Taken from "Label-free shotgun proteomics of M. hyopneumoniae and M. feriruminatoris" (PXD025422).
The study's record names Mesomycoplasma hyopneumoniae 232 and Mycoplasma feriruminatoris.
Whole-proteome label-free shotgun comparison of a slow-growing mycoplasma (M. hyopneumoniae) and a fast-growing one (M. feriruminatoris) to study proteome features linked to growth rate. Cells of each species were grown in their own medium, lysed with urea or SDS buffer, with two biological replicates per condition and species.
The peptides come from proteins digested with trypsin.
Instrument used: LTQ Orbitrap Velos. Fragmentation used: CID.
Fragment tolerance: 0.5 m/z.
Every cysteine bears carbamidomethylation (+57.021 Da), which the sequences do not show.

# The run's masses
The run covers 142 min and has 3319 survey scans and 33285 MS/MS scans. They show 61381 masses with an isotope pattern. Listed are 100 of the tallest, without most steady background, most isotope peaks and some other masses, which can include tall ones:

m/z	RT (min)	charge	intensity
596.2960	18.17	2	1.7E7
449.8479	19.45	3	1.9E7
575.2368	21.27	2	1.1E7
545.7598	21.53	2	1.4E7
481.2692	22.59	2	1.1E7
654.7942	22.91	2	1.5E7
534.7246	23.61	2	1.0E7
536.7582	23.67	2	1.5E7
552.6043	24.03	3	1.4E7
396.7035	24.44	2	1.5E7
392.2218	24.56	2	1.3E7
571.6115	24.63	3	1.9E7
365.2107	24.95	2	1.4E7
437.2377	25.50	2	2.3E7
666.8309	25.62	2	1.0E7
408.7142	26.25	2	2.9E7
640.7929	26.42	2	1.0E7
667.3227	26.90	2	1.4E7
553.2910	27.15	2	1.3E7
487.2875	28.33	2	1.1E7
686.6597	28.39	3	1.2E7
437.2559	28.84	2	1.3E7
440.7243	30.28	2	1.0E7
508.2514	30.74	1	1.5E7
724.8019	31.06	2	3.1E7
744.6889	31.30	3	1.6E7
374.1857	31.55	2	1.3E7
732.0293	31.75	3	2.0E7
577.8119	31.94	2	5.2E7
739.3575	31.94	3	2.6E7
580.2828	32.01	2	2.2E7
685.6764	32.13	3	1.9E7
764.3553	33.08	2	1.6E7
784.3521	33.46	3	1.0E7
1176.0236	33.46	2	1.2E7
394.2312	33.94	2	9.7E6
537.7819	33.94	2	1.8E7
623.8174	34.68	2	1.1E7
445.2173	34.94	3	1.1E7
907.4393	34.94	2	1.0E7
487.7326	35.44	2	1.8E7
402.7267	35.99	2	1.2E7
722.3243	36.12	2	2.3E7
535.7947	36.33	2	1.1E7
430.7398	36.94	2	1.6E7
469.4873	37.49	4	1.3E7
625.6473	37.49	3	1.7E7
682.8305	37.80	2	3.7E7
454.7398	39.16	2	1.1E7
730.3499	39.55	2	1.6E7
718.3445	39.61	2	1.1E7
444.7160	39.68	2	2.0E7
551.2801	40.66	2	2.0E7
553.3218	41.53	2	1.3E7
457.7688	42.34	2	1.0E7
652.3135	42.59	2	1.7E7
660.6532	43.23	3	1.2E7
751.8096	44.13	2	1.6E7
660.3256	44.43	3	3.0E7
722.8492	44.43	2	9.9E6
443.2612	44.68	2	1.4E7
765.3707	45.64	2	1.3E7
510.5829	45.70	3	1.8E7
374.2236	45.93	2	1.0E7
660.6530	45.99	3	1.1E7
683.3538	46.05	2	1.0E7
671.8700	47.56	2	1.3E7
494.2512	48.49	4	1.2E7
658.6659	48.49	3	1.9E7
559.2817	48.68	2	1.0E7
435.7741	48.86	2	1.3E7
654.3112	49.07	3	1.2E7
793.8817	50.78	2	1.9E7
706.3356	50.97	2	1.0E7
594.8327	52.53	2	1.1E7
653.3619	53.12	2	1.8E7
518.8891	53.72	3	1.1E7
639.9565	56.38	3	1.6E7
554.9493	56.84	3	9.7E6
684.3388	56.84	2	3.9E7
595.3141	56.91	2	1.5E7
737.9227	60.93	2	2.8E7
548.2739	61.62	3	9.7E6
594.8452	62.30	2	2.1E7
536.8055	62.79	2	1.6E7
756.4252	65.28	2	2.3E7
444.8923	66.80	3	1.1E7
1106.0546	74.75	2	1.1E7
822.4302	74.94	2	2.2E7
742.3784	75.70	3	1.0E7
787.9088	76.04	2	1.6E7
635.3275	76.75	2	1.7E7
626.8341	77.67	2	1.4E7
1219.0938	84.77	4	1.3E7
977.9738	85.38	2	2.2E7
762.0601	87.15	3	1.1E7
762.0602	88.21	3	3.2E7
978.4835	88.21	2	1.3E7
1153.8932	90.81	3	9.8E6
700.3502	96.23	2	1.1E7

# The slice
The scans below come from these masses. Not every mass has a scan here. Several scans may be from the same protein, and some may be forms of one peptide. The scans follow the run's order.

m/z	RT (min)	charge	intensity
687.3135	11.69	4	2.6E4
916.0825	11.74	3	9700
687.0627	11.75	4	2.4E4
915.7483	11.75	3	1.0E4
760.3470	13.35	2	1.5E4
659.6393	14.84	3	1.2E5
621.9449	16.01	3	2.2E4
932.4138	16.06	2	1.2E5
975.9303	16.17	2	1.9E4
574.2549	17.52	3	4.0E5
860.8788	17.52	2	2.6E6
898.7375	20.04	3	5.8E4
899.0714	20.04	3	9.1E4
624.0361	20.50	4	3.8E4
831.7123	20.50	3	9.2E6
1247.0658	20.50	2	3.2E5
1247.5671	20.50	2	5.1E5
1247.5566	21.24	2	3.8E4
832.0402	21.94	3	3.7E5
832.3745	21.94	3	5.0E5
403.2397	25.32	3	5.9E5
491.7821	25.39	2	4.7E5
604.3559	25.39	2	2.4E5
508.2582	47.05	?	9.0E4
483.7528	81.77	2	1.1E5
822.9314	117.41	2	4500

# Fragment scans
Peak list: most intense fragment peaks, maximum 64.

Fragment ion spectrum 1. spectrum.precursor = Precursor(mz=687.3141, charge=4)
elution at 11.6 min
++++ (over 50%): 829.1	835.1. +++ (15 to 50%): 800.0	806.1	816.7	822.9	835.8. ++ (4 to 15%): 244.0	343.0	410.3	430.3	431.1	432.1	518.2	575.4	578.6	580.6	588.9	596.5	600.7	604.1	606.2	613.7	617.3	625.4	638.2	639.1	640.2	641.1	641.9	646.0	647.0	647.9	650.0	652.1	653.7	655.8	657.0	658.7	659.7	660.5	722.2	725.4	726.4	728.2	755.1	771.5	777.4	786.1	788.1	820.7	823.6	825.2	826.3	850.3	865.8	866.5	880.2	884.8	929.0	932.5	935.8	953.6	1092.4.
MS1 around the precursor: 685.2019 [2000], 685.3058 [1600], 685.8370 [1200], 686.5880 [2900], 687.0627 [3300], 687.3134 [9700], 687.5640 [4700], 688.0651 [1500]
Matched peaks: y6 at 638.2, y7 at 725.4, y8 at 826.3, y15 2+ at 786.1, y17 2+ at 880.2, y23 3+ at 806.1, y24 3+ at 835.1, b2 at 244.0, b7 at 771.5, y4-H2O at 432.1, y18 3+ or b6-H2O at 625.4, y16 2+ or y24-H2O 3+ at 829.1
Candidates, best first:
1) DQSSKPQTDTSSQKQESGTSSTDSTK picked at isotope +1 (0.90)
Source protein: Surface lipoprotein (p65, Q5ZZN0, Mesomycoplasma hyopneumoniae)

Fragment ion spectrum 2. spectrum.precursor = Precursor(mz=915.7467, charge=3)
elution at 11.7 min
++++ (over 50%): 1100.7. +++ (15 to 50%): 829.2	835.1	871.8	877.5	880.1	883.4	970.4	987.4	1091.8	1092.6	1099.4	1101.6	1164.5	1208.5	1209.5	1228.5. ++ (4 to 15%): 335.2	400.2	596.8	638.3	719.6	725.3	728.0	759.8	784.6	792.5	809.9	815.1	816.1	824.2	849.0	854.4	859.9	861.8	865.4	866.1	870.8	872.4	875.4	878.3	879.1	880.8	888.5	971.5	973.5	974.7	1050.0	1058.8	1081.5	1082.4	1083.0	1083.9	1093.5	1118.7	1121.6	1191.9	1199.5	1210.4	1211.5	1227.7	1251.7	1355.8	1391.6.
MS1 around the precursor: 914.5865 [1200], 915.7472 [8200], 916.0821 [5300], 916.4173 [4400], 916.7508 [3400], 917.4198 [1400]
Matched peaks: y3 at 335.2, y6 at 638.3, y7 at 725.3, y9 at 883.4, y10 at 970.4, y11 at 1099.4, y16 2+ at 829.2, y17 2+ at 880.1, y21 2+ at 1100.7, y22 2+ at 1164.5, y23 2+ at 1208.5, y24 2+ at 1251.7, y25 3+ at 877.5, b8 at 872.4, b9 at 987.4, b14 2+ at 759.8, b15 2+ at 824.2, b16 2+ at 888.5, y12-H2O at 1209.5, b4-H2O at 400.2, b8-H2O at 854.4, b15-H2O 2+ at 815.1, y10 isotope at 971.5, y12-H2O isotope at 1210.4
Candidates, best first:
1) DQSSKPQTDTSSQKQESGTSSTDSTK (0.99)
Source protein: Surface lipoprotein (p65, Q5ZZN0, Mesomycoplasma hyopneumoniae)

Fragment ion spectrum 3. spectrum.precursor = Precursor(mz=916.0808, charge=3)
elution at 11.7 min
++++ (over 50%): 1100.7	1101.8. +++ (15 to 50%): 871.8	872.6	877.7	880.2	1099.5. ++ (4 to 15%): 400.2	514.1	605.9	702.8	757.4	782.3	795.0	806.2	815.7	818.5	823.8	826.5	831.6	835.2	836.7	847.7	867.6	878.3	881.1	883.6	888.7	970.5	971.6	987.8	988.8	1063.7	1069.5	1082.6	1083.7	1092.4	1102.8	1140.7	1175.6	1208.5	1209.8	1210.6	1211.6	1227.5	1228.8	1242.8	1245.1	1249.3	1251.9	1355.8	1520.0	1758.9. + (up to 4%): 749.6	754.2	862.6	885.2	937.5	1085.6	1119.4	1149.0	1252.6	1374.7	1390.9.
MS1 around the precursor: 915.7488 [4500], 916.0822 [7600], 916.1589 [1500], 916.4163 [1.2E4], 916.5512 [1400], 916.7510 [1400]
Matched peaks: y8 at 826.5, y9 at 883.6, y10 at 970.5, y11 at 1099.5, y12 at 1227.5, y13 at 1355.8, y17 at 1758.9, y18 2+ at 937.5, y21 2+ at 1100.7, y23 2+ at 1208.5, y23 3+ at 806.2, y24 2+ at 1251.9, y25 3+ at 877.7, b11 at 1175.6, b16 2+ at 888.7, y11-NH3 at 1082.6, y12-NH3 at 1210.6, b4-H2O at 400.2, y25-H2O 3+ or y17-NH3 2+ at 871.8, y19 2+ or b9 at 987.8, y10 isotope at 971.6, y12-NH3 isotope at 1211.6
Candidates, best first:
1) DQSSKPQTDTSSQKQESGTSSTDSTK picked at isotope +1 (0.80)
2) DQSSKPQ[Deamidated]TDTSSQKQESGTSSTDSTK (0.15)
The extra dalton could be deamidation or an isotope peak.
Source protein: Surface lipoprotein (p65, Q5ZZN0, Mesomycoplasma hyopneumoniae)

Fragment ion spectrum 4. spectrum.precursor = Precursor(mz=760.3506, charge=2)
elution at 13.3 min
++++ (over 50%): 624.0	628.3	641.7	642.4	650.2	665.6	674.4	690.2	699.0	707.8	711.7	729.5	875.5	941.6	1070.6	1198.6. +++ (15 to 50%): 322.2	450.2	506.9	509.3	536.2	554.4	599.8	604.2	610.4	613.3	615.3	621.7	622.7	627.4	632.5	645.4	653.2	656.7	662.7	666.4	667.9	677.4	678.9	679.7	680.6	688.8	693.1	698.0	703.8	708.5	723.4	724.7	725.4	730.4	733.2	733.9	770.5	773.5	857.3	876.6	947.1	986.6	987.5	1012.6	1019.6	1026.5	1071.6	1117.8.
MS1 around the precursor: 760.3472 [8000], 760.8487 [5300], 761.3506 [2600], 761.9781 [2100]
Matched peaks: y3 at 322.2, y4 at 450.2, y6 at 650.2, y8 at 875.5, y11 2+ at 624.0, y12 2+ at 674.4, b6 at 645.4, b7 at 773.5, b9 at 941.6, b10 at 1070.6, b11 at 1198.6, b11 2+ at 599.8, b6-H2O at 627.4, b6-NH3 at 628.3, y8 isotope at 876.6, b10 isotope at 1071.6
Candidates, best first:
1) ATTENQKPAEQTDS (0.99)
Source protein: Surface lipoprotein (p65, Q5ZZN0, Mesomycoplasma hyopneumoniae)

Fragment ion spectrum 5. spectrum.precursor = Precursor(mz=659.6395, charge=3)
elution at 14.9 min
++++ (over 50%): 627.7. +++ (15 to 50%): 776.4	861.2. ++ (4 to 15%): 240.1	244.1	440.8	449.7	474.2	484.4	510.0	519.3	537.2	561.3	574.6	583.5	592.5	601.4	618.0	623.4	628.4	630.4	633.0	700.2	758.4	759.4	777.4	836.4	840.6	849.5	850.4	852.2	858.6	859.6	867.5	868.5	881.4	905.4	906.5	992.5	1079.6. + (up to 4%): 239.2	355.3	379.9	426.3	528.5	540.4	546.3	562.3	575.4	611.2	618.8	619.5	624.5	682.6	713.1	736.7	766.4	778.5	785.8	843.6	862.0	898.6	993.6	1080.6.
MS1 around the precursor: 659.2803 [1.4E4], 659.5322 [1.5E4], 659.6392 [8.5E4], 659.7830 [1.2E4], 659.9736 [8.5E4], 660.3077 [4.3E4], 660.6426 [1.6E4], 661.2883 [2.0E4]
Matched peaks: y2 at 244.1, y4 at 474.2, y5 at 561.3, y7 at 776.4, y8 at 905.4, y9 at 992.5, y10 at 1079.6, y10 2+ at 540.4, y16 2+ at 861.2, b8 at 898.6, b11 2+ at 601.4, b16 2+ at 867.5, y3-H2O at 355.3, y6-H2O at 630.4, y7-H2O at 758.4, y7-NH3 at 759.4, b2-H2O at 239.2, b2-NH3 at 240.1, b7-NH3 at 766.4, b8-NH3 at 881.4, b8-H2O 2+ at 440.8, b11-H2O 2+ at 592.5, b16-H2O 2+ at 858.6, y5 isotope at 562.3, y7 isotope at 777.4, y8 isotope at 906.5, y9 isotope at 993.6, y10 isotope at 1080.6
Candidates, best first:
1) QKPAEQTDSSEQSSTEPK (0.99)
Source protein: Surface lipoprotein (p65, Q5ZZN0, Mesomycoplasma hyopneumoniae)

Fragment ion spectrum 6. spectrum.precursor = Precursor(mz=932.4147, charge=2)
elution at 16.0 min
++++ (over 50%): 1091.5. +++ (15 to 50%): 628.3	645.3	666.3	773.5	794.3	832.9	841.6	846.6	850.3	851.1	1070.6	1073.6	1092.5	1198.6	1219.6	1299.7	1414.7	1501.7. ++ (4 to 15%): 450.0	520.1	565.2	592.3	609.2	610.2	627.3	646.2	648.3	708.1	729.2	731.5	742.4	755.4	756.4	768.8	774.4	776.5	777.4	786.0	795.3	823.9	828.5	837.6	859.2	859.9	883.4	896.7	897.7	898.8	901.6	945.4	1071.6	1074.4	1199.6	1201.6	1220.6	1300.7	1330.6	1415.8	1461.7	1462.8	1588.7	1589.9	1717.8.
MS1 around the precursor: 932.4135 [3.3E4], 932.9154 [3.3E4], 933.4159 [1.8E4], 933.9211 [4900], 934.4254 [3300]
Relative to scan 4, this peptide measures about 344.13 Da heavier. Shared peaks include scan 4's b6, b7, b10 and b11. Moved by the same mass, divided by the ion's charge: that scan's y3 to 666.3 (y6 here), y4 to 794.3 (y7 here), y8 to 1219.6 (y11 here), y12 2+ to 846.6 (y15 2+ here).
Matched peaks: y5 at 565.2, y6 at 666.3, y7 at 794.3, y10 at 1091.5, y11 at 1219.6, y13 at 1461.7, y13 2+ at 731.5, y15 2+ at 846.6, b6 at 645.3, b7 at 773.5, b10 at 1070.6, b11 at 1198.6, b12 at 1299.7, b13 at 1414.7, b14 at 1501.7, b15 at 1588.7, b16 at 1717.8, y6-H2O at 648.3, y11-H2O at 1201.6, y12-NH3 at 1330.6, y15-H2O 2+ at 837.6, b6-H2O at 627.3, b6-NH3 at 628.3, b7-H2O at 755.4, b7-NH3 at 756.4, b15-H2O 2+ at 786.0, b6 isotope at 646.2, b7 isotope at 774.4, y7 isotope at 795.3, b10 isotope at 1071.6, y10 isotope at 1092.5, b11 isotope at 1199.6, y11 isotope at 1220.6, b12 isotope at 1300.7, b13 isotope at 1415.8, y13 isotope at 1462.8, b15 isotope at 1589.9
Candidates, best first:
1) ATTENQKPAEQTDSSEQ (0.99)
Source protein: Surface lipoprotein (p65, Q5ZZN0, Mesomycoplasma hyopneumoniae)

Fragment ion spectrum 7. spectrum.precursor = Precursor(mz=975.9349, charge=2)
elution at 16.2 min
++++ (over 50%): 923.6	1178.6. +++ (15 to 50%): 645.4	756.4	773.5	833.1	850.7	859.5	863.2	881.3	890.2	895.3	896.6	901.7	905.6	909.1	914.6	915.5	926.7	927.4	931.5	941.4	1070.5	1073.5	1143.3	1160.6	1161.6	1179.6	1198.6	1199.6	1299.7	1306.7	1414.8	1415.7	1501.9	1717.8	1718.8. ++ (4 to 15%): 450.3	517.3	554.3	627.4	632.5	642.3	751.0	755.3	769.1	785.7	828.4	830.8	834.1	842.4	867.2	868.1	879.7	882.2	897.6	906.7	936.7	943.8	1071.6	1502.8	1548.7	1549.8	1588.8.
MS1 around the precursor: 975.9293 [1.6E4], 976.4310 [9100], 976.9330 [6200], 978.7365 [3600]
Relative to scan 6, the neutral mass is about 87.04 Da heavier. The peaks in common include scan 6's b7, b10, b11, b12, b13, b14, b15 and b16. Moved by the same mass, divided by the ion's charge: scan 6's y7 to 881.3 (y8 here), y10 to 1178.6 (y11 here), y11 to 1306.7 (y12 here), y13 to 1548.7 (y14 here), y15 2+ to 890.2 (y16 2+ here).
Matched peaks: y4 at 450.3, y8 at 881.3, y11 at 1178.6, y12 at 1306.7, y14 at 1548.7, y16 2+ at 890.2, b5 at 517.3, b6 at 645.4, b7 at 773.5, b9 at 941.4, b10 at 1070.5, b11 at 1198.6, b12 at 1299.7, b13 at 1414.8, b14 at 1501.9, b15 at 1588.8, b16 at 1717.8, b16 2+ at 859.5, y11-H2O at 1160.6, b6-H2O at 627.4, b7-NH3 at 756.4, b17-H2O 2+ at 914.6, a8 at 842.4, b17 2+ or b9-H2O at 923.6, y8 isotope at 882.2, b10 isotope at 1071.6, y11 isotope at 1179.6, b11 isotope at 1199.6, b14 isotope at 1502.8, y14 isotope at 1549.8, b16 isotope at 1718.8
Candidates, best first:
1) ATTENQKPAEQTDSSEQS (0.99)
Source protein: Surface lipoprotein (p65, Q5ZZN0, Mesomycoplasma hyopneumoniae)

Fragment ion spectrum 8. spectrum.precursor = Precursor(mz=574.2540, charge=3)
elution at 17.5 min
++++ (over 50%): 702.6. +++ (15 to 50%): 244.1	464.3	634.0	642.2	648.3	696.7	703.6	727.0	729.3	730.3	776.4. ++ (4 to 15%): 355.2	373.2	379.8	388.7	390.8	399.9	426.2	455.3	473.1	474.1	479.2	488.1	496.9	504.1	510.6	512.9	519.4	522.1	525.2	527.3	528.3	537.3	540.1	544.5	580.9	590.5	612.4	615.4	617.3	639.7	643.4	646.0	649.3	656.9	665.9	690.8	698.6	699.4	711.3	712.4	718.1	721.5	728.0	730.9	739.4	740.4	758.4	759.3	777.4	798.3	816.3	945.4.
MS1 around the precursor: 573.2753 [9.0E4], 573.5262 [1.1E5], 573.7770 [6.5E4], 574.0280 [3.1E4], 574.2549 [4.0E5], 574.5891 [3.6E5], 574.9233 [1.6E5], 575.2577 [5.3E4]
Compared with scan 5, this peptide measures about 256.16 Da lighter. The peaks in common include scan 5's y2, y4, y7 and y10 2+. Moved by the same mass, divided by the ion's charge: that scan's b8 to 642.2 (b6 here), b16 2+ to 739.4 (b14 2+ here).
Matched peaks: y2 at 244.1, y3 at 373.2, y4 at 474.1, y6 at 648.3, y7 at 776.4, y7 2+ at 388.7, y9 2+ at 496.9, y10 2+ at 540.1, y13 2+ at 712.4, b4 at 426.2, b5 at 527.3, b6 at 642.2, b7 at 729.3, b8 at 816.3, b9 at 945.4, b10 2+ at 537.3, b11 2+ at 580.9, b14 2+ at 739.4, y3-H2O at 355.2, y7-H2O at 758.4, b7-H2O at 711.3, b8-H2O at 798.3, b9-H2O 2+ at 464.3, b10-H2O 2+ at 528.3, b13-H2O 2+ at 665.9, b14-H2O 2+ at 730.3, y6 isotope at 649.3, y7 isotope at 777.4
Candidates, best first:
1) PAEQTDSSEQSSTEPK (0.99)
Source protein: Surface lipoprotein (p65, Q5ZZN0, Mesomycoplasma hyopneumoniae)

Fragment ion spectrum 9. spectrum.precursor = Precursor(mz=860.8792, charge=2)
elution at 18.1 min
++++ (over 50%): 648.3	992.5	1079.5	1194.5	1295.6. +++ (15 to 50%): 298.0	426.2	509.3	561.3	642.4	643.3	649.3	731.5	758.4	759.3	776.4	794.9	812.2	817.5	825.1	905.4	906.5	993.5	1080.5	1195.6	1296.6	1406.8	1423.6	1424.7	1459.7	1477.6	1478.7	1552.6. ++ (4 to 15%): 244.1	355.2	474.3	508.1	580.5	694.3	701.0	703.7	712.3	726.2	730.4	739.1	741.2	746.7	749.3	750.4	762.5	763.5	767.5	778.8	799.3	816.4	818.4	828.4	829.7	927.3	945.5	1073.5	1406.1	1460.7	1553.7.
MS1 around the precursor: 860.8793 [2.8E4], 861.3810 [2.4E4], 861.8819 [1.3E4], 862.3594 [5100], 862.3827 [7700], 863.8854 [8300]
The same neutral mass as scan 8, in a different charge state. Recurring here: scan 8's b4, b6, b8, b9, y2, y4, y6 and y7.
Matched peaks: y2 at 244.1, y4 at 474.3, y5 at 561.3, y6 at 648.3, y7 at 776.4, y8 at 905.4, y9 at 992.5, y10 at 1079.5, y11 at 1194.5, y12 at 1295.6, y13 at 1423.6, y14 at 1552.6, b3 at 298.0, b4 at 426.2, b6 at 642.4, b8 at 816.4, b9 at 945.5, b10 at 1073.5, b14 at 1477.6, y3-H2O at 355.2, y7-H2O at 758.4, y7-NH3 at 759.3, b5-H2O at 509.3, b8-NH3 at 799.3, b9-H2O at 927.3, b7-NH3 or y13 2+ at 712.3, b6 isotope at 643.3, y6 isotope at 649.3, y8 isotope at 906.5, y9 isotope at 993.5, y10 isotope at 1080.5, y11 isotope at 1195.6, y12 isotope at 1296.6, y13 isotope at 1424.7, b14 isotope at 1478.7, y14 isotope at 1553.7
Candidates, best first:
1) PAEQTDSSEQSSTEPK (0.99)
Source protein: Surface lipoprotein (p65, Q5ZZN0, Mesomycoplasma hyopneumoniae)

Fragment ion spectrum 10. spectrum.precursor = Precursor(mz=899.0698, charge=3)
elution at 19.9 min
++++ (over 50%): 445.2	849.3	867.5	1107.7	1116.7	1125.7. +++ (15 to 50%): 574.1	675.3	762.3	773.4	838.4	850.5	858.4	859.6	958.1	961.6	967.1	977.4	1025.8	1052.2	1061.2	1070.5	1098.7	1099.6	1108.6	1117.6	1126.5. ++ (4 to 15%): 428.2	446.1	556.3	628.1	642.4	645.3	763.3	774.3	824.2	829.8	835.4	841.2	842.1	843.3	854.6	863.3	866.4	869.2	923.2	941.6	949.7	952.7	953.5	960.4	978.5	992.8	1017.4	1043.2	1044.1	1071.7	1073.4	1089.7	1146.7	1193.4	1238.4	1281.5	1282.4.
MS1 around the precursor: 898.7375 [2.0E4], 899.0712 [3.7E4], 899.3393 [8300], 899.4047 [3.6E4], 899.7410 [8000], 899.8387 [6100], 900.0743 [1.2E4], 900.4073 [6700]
Matched peaks: y4 at 445.2, y5 at 574.1, y6 at 675.3, y7 at 762.3, y8 at 849.3, y9 at 977.4, y11 at 1193.4, y18 2+ at 961.6, y19 2+ at 1025.8, y20 2+ at 1089.7, y21 2+ at 1146.7, b6 at 645.3, b7 at 773.4, b10 at 1070.5, b16 2+ at 859.6, b18 2+ at 967.1, b20 2+ at 1061.2, b21 2+ at 1125.7, y4-NH3 at 428.2, y9-NH3 at 960.4, b21-H2O 2+ at 1116.7, b24 2+ or b12-H2O at 1281.5, y4 isotope at 446.1, y7 isotope at 763.3, y8 isotope at 850.5, y9 isotope at 978.5
Candidates, best first:
1) ATTENQKPAEQTDSSEQSSTEPKSN picked at isotope +1 (0.98)
Source protein: Surface lipoprotein (p65, Q5ZZN0, Mesomycoplasma hyopneumoniae)

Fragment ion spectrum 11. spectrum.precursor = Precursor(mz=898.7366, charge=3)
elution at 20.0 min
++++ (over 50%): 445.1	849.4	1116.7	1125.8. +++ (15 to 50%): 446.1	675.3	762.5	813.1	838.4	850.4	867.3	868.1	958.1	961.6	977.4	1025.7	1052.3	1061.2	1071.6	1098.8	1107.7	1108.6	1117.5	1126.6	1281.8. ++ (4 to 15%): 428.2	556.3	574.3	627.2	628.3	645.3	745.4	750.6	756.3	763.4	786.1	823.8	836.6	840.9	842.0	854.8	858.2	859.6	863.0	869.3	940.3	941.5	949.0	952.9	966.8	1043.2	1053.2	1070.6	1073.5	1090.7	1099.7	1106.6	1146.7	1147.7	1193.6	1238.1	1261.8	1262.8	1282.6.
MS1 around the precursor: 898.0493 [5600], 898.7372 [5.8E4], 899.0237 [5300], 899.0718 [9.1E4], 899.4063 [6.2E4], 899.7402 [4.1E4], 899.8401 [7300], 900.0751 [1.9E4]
Relative to scan 7, the neutral mass is about 743.33 Da heavier. Shared peaks include that scan's b6, b10 and b16 2+. Moved by the same mass, divided by the ion's charge: scan 7's y4 to 1193.6 (y11 here), y16 2+ to 1261.8 (y23 2+ here).
Matched peaks: y4 at 445.1, y5 at 574.3, y6 at 675.3, y7 at 762.5, y8 at 849.4, y9 at 977.4, y10 at 1106.6, y11 at 1193.6, y15 2+ at 813.1, y18 2+ at 961.6, y19 2+ at 1025.7, y21 2+ at 1146.7, y23 2+ at 1261.8, b6 at 645.3, b10 at 1070.6, b16 2+ at 859.6, b18 2+ at 966.8, b20 2+ at 1061.2, b21 2+ at 1125.8, b23 2+ at 1238.1, b24 2+ at 1281.8, y4-NH3 at 428.2, y5-H2O at 556.3, b6-H2O at 627.2, b7-NH3 at 756.3, b18-H2O 2+ at 958.1, b21-H2O 2+ at 1116.7, y4 isotope at 446.1, y7 isotope at 763.4, y8 isotope at 850.4
Candidates, best first:
1) ATTENQKPAEQTDSSEQSSTEPKSN (0.99)
Source protein: Surface lipoprotein (p65, Q5ZZN0, Mesomycoplasma hyopneumoniae)

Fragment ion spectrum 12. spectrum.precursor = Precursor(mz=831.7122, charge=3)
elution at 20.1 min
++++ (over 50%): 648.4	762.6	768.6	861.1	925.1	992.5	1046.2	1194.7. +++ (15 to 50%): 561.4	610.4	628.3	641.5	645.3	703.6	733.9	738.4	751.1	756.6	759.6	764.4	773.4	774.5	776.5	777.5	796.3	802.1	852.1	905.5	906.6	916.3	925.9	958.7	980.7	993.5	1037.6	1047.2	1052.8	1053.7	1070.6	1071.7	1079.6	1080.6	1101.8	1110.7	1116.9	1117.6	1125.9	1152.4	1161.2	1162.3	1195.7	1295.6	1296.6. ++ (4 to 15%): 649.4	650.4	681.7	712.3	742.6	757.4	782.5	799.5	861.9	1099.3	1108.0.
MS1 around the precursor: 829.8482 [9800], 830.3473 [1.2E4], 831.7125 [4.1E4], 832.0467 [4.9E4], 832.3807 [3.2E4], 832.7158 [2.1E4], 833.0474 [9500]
Relative to scan 11, the neutral mass is about 201.07 Da lighter. The peaks in common include scan 11's b6 and b10. Moved by the same mass: that scan's y7 to 561.4 (y5 here), y8 to 648.4 (y6 here), y9 to 776.5 (y7 here), y10 to 905.5 (y8 here), y11 to 992.5 (y9 here).
Matched peaks: y5 at 561.4, y6 at 648.4, y7 at 776.5, y8 at 905.5, y9 at 992.5, y10 at 1079.6, y11 at 1194.7, y12 at 1295.6, y13 2+ at 712.3, y16 2+ at 861.1, y17 2+ at 925.1, y19 2+ at 1046.2, y20 2+ at 1110.7, y21 2+ at 1161.2, b6 at 645.3, b7 at 773.4, b10 at 1070.6, b6-NH3 at 628.3, b12-H2O 2+ at 641.5, y6 isotope at 649.4, y7 isotope at 777.5, y8 isotope at 906.6, y9 isotope at 993.5, b10 isotope at 1071.7, y10 isotope at 1080.6, y11 isotope at 1195.7, y12 isotope at 1296.6
Candidates, best first:
1) ATTENQKPAEQTDSSEQSSTEPK (0.99)
Source protein: Surface lipoprotein (p65, Q5ZZN0, Mesomycoplasma hyopneumoniae)

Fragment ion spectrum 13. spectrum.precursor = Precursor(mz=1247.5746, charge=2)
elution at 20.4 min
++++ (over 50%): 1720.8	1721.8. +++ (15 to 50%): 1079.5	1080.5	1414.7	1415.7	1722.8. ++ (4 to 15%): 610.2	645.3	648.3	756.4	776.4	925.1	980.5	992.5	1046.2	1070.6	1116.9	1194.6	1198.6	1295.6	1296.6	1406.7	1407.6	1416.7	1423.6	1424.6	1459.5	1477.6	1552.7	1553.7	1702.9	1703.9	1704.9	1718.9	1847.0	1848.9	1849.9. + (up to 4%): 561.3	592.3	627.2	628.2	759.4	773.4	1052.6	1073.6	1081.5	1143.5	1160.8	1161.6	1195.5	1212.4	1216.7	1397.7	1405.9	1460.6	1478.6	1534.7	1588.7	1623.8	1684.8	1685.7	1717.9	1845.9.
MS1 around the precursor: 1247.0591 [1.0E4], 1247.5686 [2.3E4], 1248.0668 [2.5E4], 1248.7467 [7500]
Matched peaks: y5 at 561.3, y7 at 776.4, y9 at 992.5, y10 at 1079.5, y11 at 1194.6, y12 at 1295.6, y13 at 1423.6, y14 at 1552.7, y15 at 1623.8, y16 at 1720.8, y17 at 1848.9, y17 2+ at 925.1, y19 2+ at 1046.2, b6 at 645.3, b7 at 773.4, b10 at 1070.6, b11 at 1198.6, b13 at 1414.7, b15 at 1588.7, b16 at 1717.9, b17 at 1845.9, y7-NH3 at 759.4, y13-NH3 at 1406.7, y14-H2O at 1534.7, y16-H2O at 1702.9, b6-H2O at 627.2, b7-NH3 at 756.4, b10-H2O at 1052.6, b13-NH3 at 1397.7, y10 isotope at 1080.5, y11 isotope at 1195.5, y12 isotope at 1296.6, y13-NH3 isotope at 1407.6, b13 isotope at 1415.7, y13 isotope at 1424.6, y14 isotope at 1553.7, y16-H2O isotope at 1703.9, y16 isotope at 1721.8, y17 isotope at 1849.9
Candidates, best first:
1) ATTENQKPAEQTDSSEQSSTEPK picked at isotope +1 (0.99)
Source protein: Surface lipoprotein (p65, Q5ZZN0, Mesomycoplasma hyopneumoniae)

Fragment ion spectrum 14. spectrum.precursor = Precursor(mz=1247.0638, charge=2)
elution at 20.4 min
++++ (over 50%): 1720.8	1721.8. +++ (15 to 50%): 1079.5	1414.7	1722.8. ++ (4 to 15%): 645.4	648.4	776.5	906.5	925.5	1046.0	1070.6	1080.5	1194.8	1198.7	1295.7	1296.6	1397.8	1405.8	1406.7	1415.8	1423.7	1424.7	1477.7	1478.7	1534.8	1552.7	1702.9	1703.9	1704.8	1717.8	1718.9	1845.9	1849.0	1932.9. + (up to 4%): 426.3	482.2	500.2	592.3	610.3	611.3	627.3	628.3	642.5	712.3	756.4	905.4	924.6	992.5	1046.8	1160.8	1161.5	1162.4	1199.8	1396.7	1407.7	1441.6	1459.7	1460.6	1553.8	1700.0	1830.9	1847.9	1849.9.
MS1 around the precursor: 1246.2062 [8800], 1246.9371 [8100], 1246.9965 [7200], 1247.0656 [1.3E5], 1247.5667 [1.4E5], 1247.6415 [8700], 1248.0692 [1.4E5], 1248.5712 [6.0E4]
Same neutral mass as scan 12, in a different charge state and at about the same time. Recurring here: that scan's y6, y7, y8, y9, y10, y12, y13 2+ and y19 2+.
Matched peaks: y6 at 648.4, y7 at 776.5, y8 at 905.4, y9 at 992.5, y10 at 1079.5, y12 at 1295.7, y13 at 1423.7, y13 2+ at 712.3, y14 at 1552.7, y16 at 1720.8, y17 at 1849.0, y19 2+ at 1046.0, b6 at 645.4, b10 at 1070.6, b11 at 1198.7, b13 at 1414.7, b16 at 1717.8, b17 at 1845.9, b18 at 1932.9, y14-H2O at 1534.8, y16-H2O at 1702.9, y16-NH3 at 1703.9, y17-H2O at 1830.9, b5-NH3 at 500.2, b6-H2O at 627.3, b7-NH3 at 756.4, b9-NH3 at 924.6, b13-H2O at 1396.7, b13-NH3 at 1397.8, b16-H2O at 1700.0, y10 isotope at 1080.5, b11 isotope at 1199.8, y12 isotope at 1296.6, b13 isotope at 1415.8, y13 isotope at 1424.7, y14 isotope at 1553.8, y16-NH3 isotope at 1704.8, b16 isotope at 1718.9, y16 isotope at 1721.8, y17 isotope at 1849.9
Candidates, best first:
1) ATTENQKPAEQTDSSEQSSTEPK (0.99)
Source protein: Surface lipoprotein (p65, Q5ZZN0, Mesomycoplasma hyopneumoniae)

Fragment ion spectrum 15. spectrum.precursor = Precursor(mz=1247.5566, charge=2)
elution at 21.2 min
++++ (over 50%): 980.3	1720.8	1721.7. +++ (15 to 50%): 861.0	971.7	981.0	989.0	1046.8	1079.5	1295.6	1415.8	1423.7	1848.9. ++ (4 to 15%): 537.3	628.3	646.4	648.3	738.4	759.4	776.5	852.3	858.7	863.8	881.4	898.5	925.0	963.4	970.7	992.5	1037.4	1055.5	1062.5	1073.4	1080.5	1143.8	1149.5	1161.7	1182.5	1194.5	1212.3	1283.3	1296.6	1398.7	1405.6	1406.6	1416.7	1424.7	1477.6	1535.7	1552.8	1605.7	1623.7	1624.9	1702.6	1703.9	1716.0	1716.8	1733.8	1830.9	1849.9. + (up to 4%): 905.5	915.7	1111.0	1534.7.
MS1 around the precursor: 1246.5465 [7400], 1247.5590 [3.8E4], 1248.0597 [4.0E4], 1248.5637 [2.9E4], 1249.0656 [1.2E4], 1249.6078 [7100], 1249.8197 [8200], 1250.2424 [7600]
Compared with scan 12, this peptide measures about 0.98 Da heavier. Shared peaks include scan 12's y9, y10, y11, y12, y16 2+, y17 2+, y20 2+ and y21 2+.
Matched peaks: y7 at 776.5, y8 at 905.5, y9 at 992.5, y10 at 1079.5, y11 at 1194.5, y12 at 1295.6, y13 at 1423.7, y14 at 1552.8, y15 at 1623.7, y16 at 1720.8, y16 2+ at 861.0, y17 at 1848.9, y17 2+ at 925.0, y18 2+ at 989.0, y19 2+ at 1046.8, y20 2+ at 1111.0, y21 2+ at 1161.7, y22 2+ at 1212.3, b6 at 646.4, b13 at 1415.8, y7-NH3 at 759.4, y10-NH3 at 1062.5, y13-NH3 at 1406.6, y14-H2O at 1534.7, y14-NH3 at 1535.7, y15-H2O at 1605.7, y17-H2O at 1830.9, y18-H2O 2+ at 980.3, b6-H2O at 628.3, b11-NH3 at 1182.5, b13-NH3 at 1398.7, y10 isotope at 1080.5, y12 isotope at 1296.6, b13 isotope at 1416.7, y13 isotope at 1424.7, y15 isotope at 1624.9, y16 isotope at 1721.7, y17 isotope at 1849.9
Candidates, best first:
1) ATTEN[Deamidated]QKPAEQTDSSEQSSTEPK (0.85)
2) ATTENQ[Deamidated]KPAEQTDSSEQSSTEPK (0.10)
Same sequence; the site is what is uncertain.
Source protein: Surface lipoprotein (p65, Q5ZZN0, Mesomycoplasma hyopneumoniae)

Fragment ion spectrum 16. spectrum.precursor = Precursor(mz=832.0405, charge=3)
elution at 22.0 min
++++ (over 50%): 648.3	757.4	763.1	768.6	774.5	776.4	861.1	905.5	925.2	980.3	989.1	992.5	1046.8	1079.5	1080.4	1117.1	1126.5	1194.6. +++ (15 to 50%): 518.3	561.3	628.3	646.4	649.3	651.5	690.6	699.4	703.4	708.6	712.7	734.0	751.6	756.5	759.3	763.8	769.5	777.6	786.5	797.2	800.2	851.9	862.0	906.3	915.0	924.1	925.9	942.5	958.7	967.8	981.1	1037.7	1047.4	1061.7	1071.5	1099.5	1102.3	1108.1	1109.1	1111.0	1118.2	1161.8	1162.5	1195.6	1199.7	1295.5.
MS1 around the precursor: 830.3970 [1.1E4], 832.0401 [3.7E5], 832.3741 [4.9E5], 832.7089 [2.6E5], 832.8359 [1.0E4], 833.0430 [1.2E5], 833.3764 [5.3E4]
Same neutral mass as scan 15, in a different charge state. The peaks in common include that scan's y11, y12, y16 2+, y17 2+, y18 2+, y19 2+, y20 2+ and y21 2+.
Matched peaks: y5 at 561.3, y7 at 776.4, y8 at 905.5, y9 at 992.5, y10 at 1079.5, y11 at 1194.6, y12 at 1295.5, y13 2+ at 712.7, y16 2+ at 861.1, y17 2+ at 925.2, y18 2+ at 989.1, y19 2+ at 1046.8, y20 2+ at 1111.0, y21 2+ at 1161.8, b5 at 518.3, b6 at 646.4, b7 at 774.5, b9 at 942.5, b10 at 1071.5, b11 at 1199.7, b13 2+ at 708.6, b17 2+ at 924.1, b18 2+ at 967.8, b20 2+ at 1061.7, b6-H2O at 628.3, b13-H2O 2+ at 699.4, b15-H2O 2+ at 786.5, b17-H2O 2+ at 915.0, y6 or y12 2+ at 648.3, y16-H2O 2+ or b16-NH3 2+ at 851.9, y8 isotope at 906.3, y10 isotope at 1080.4, y11 isotope at 1195.6
Candidates, best first:
1) ATTEN[Deamidated]QKPAEQTDSSEQSSTEPK (0.90)
2) ATTENQ[Deamidated]KPAEQTDSSEQSSTEPK (0.05)
Same sequence; the site is what is uncertain.
Source protein: Surface lipoprotein (p65, Q5ZZN0, Mesomycoplasma hyopneumoniae)

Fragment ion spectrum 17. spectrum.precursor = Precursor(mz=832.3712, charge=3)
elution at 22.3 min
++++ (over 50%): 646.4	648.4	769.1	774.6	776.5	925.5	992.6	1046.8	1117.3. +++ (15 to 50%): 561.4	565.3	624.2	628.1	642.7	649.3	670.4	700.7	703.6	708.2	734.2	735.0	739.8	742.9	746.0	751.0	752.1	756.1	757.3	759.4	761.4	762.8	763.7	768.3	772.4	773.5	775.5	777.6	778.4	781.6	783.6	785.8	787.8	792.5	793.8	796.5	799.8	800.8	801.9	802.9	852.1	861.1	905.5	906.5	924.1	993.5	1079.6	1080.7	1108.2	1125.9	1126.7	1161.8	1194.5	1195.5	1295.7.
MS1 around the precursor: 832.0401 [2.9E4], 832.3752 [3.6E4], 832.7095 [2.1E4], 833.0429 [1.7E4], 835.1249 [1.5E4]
Matched peaks: y5 at 561.4, y6 at 648.4, y7 at 776.5, y8 at 905.5, y9 at 992.6, y10 at 1079.6, y11 at 1194.5, y12 at 1295.7, y16 2+ at 861.1, y19 2+ at 1046.8, y21 2+ at 1161.8, b6 at 646.4, b7 at 774.6, b14 2+ at 752.1, b17 2+ at 924.1, y6 isotope at 649.3, b7 isotope at 775.5, y7 isotope at 777.6, y8 isotope at 906.5, y9 isotope at 993.5, y10 isotope at 1080.7, y11 isotope at 1195.5
Candidates, best first:
1) ATTEN[Deamidated]QKPAEQTDSSEQSSTEPK picked at isotope +1 (0.35)
2) ATTEN[Deamidated]QKPAEQ[Deamidated]TDSSEQSSTEPK (0.35)
3) ATTENQ[Deamidated]KPAEQ[Deamidated]TDSSEQSSTEPK (0.10)
4) ATTEN[Deamidated]QKPAEQTDSSEQ[Deamidated]SSTEPK (0.05)
Source protein: Surface lipoprotein (p65, Q5ZZN0, Mesomycoplasma hyopneumoniae)

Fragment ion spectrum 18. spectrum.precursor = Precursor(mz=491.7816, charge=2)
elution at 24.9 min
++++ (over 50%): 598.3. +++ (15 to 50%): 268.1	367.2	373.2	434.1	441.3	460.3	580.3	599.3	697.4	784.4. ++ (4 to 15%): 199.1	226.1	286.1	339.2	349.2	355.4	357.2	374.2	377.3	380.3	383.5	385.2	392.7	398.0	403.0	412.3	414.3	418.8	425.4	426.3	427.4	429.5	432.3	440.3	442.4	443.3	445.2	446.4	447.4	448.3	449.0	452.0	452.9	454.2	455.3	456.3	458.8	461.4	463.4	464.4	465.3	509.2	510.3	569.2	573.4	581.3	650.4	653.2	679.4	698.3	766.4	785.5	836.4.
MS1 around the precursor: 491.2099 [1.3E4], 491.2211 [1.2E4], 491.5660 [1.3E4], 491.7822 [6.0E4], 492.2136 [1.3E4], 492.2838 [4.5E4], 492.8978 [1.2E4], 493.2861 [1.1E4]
Matched peaks: y3 at 373.2, y5 at 598.3, y6 at 697.4, y6 2+ at 349.2, y7 at 784.4, y7 2+ at 392.7, y8 2+ at 441.3, b2 at 199.1, b3 at 286.1, b4 at 385.2, b8 at 836.4, y5-H2O at 580.3, y7-H2O at 766.4, b3-H2O at 268.1, b4-H2O at 367.2, a4 at 357.2, y3 isotope at 374.2, y5 isotope at 599.3, y6 isotope at 698.3, y7 isotope at 785.5
Candidates, best first:
1) TPSVPKPEK (0.99)
Source protein: Surface lipoprotein (p65, Q5ZZN0, Mesomycoplasma hyopneumoniae)

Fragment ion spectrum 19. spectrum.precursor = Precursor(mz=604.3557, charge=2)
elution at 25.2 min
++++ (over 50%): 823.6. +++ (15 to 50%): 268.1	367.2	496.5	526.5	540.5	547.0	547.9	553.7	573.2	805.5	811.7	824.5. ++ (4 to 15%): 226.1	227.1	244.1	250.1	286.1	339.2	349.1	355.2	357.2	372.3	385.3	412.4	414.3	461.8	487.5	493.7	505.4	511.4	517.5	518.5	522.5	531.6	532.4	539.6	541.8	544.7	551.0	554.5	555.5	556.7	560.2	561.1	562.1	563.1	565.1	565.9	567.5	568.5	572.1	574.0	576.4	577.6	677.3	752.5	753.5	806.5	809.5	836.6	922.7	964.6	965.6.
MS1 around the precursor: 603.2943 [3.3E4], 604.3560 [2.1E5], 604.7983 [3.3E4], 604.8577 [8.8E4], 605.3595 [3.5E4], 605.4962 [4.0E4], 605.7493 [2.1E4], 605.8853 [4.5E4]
Relative to scan 18, this peptide measures about 225.15 Da heavier. Shared peaks include that scan's b3, b4 and b8. Moved by the same mass, divided by the ion's charge: that scan's y5 to 823.6 (y7 here), y6 to 922.7 (y8 here), y6 2+ to 461.8 (y8 2+ here), y7 2+ to 505.4 (y9 2+ here).
Matched peaks: y2 at 244.1, y3 at 372.3, y7 at 823.6, y7 2+ at 412.4, y8 at 922.7, y8 2+ at 461.8, y9 2+ at 505.4, b3 at 286.1, b4 at 385.3, b8 at 836.6, b9 at 964.6, b10 2+ at 531.6, y2-H2O at 226.1, y7-H2O at 805.5, b3-H2O at 268.1, b4-H2O at 367.2, a4 at 357.2, y7 isotope at 824.5, b9 isotope at 965.6
Candidates, best first:
1) TPSVPKPEKPK (0.95)
Source protein: Surface lipoprotein (p65, Q5ZZN0, Mesomycoplasma hyopneumoniae)

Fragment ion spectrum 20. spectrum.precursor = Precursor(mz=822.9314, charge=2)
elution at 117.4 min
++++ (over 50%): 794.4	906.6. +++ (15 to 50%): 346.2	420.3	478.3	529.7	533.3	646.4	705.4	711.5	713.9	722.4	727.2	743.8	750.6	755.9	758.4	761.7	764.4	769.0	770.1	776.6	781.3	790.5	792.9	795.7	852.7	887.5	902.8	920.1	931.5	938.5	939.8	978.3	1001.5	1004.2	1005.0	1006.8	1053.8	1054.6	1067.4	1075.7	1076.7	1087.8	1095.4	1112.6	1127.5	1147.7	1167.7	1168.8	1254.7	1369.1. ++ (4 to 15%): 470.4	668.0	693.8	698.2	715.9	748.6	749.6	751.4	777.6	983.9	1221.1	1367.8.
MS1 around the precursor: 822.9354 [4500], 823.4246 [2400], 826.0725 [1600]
Matched peaks: y4 at 420.3, y5 at 533.3, y6 at 646.4, y8 at 906.6, y9 at 1053.8, y10 at 1167.7, y11 at 1254.7, y12 at 1367.8, b4 at 478.3, b9 at 1112.6, b6-NH3 at 722.4, y10 isotope at 1168.8
Candidates, best first:
1) YNLSNFFILISDAK (0.90)
Source protein: tRNA (guanine-N(7)-)-methyltransferase (trmB, Q600J2, Mesomycoplasma hyopneumoniae)

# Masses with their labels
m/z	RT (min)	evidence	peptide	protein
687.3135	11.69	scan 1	DQSSKPQTDTSSQKQESGTSSTDSTK picked at isotope +1	p65
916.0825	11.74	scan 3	DQSSKPQTDTSSQKQESGTSSTDSTK picked at isotope +1 (uncertain)	p65
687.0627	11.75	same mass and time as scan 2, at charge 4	DQSSKPQTDTSSQKQESGTSSTDSTK	p65
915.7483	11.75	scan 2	DQSSKPQTDTSSQKQESGTSSTDSTK	p65
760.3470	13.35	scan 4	ATTENQKPAEQTDS	p65
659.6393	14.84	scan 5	QKPAEQTDSSEQSSTEPK	p65
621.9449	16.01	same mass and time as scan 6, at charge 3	ATTENQKPAEQTDSSEQ	p65
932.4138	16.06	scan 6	ATTENQKPAEQTDSSEQ	p65
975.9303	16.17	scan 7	ATTENQKPAEQTDSSEQS	p65
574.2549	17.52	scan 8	PAEQTDSSEQSSTEPK	p65
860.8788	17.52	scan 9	PAEQTDSSEQSSTEPK	p65
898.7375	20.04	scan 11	ATTENQKPAEQTDSSEQSSTEPKSN	p65
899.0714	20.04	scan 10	ATTENQKPAEQTDSSEQSSTEPKSN picked at isotope +1	p65
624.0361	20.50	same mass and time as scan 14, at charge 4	ATTENQKPAEQTDSSEQSSTEPK	p65
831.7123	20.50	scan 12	ATTENQKPAEQTDSSEQSSTEPK	p65
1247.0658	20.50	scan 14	ATTENQKPAEQTDSSEQSSTEPK	p65
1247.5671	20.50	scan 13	ATTENQKPAEQTDSSEQSSTEPK picked at isotope +1	p65
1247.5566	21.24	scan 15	ATTEN[Deamidated]QKPAEQTDSSEQSSTEPK (site uncertain)	p65
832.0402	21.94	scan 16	ATTEN[Deamidated]QKPAEQTDSSEQSSTEPK (site uncertain)	p65
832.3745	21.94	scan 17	ATTEN[Deamidated]QKPAEQTDSSEQSSTEPK picked at isotope +1 (modification uncertain)	p65
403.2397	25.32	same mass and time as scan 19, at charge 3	TPSVPKPEKPK	p65
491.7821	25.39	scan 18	TPSVPKPEK	p65
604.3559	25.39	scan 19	TPSVPKPEKPK	p65
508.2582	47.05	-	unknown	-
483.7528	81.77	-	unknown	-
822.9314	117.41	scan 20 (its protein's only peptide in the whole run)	YNLSNFFILISDAK	trmB (rests on one peptide)

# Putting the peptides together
- Scans 1, 2, 3, 4, 5, 6, 7, 8, 9, 10, 11, 12, 13, 14, 15, 16, 17, 18 and 19: 10 peptides of Surface lipoprotein (p65, Q5ZZN0, Mesomycoplasma hyopneumoniae). These scans cover residues 566-627 of its 627 residues.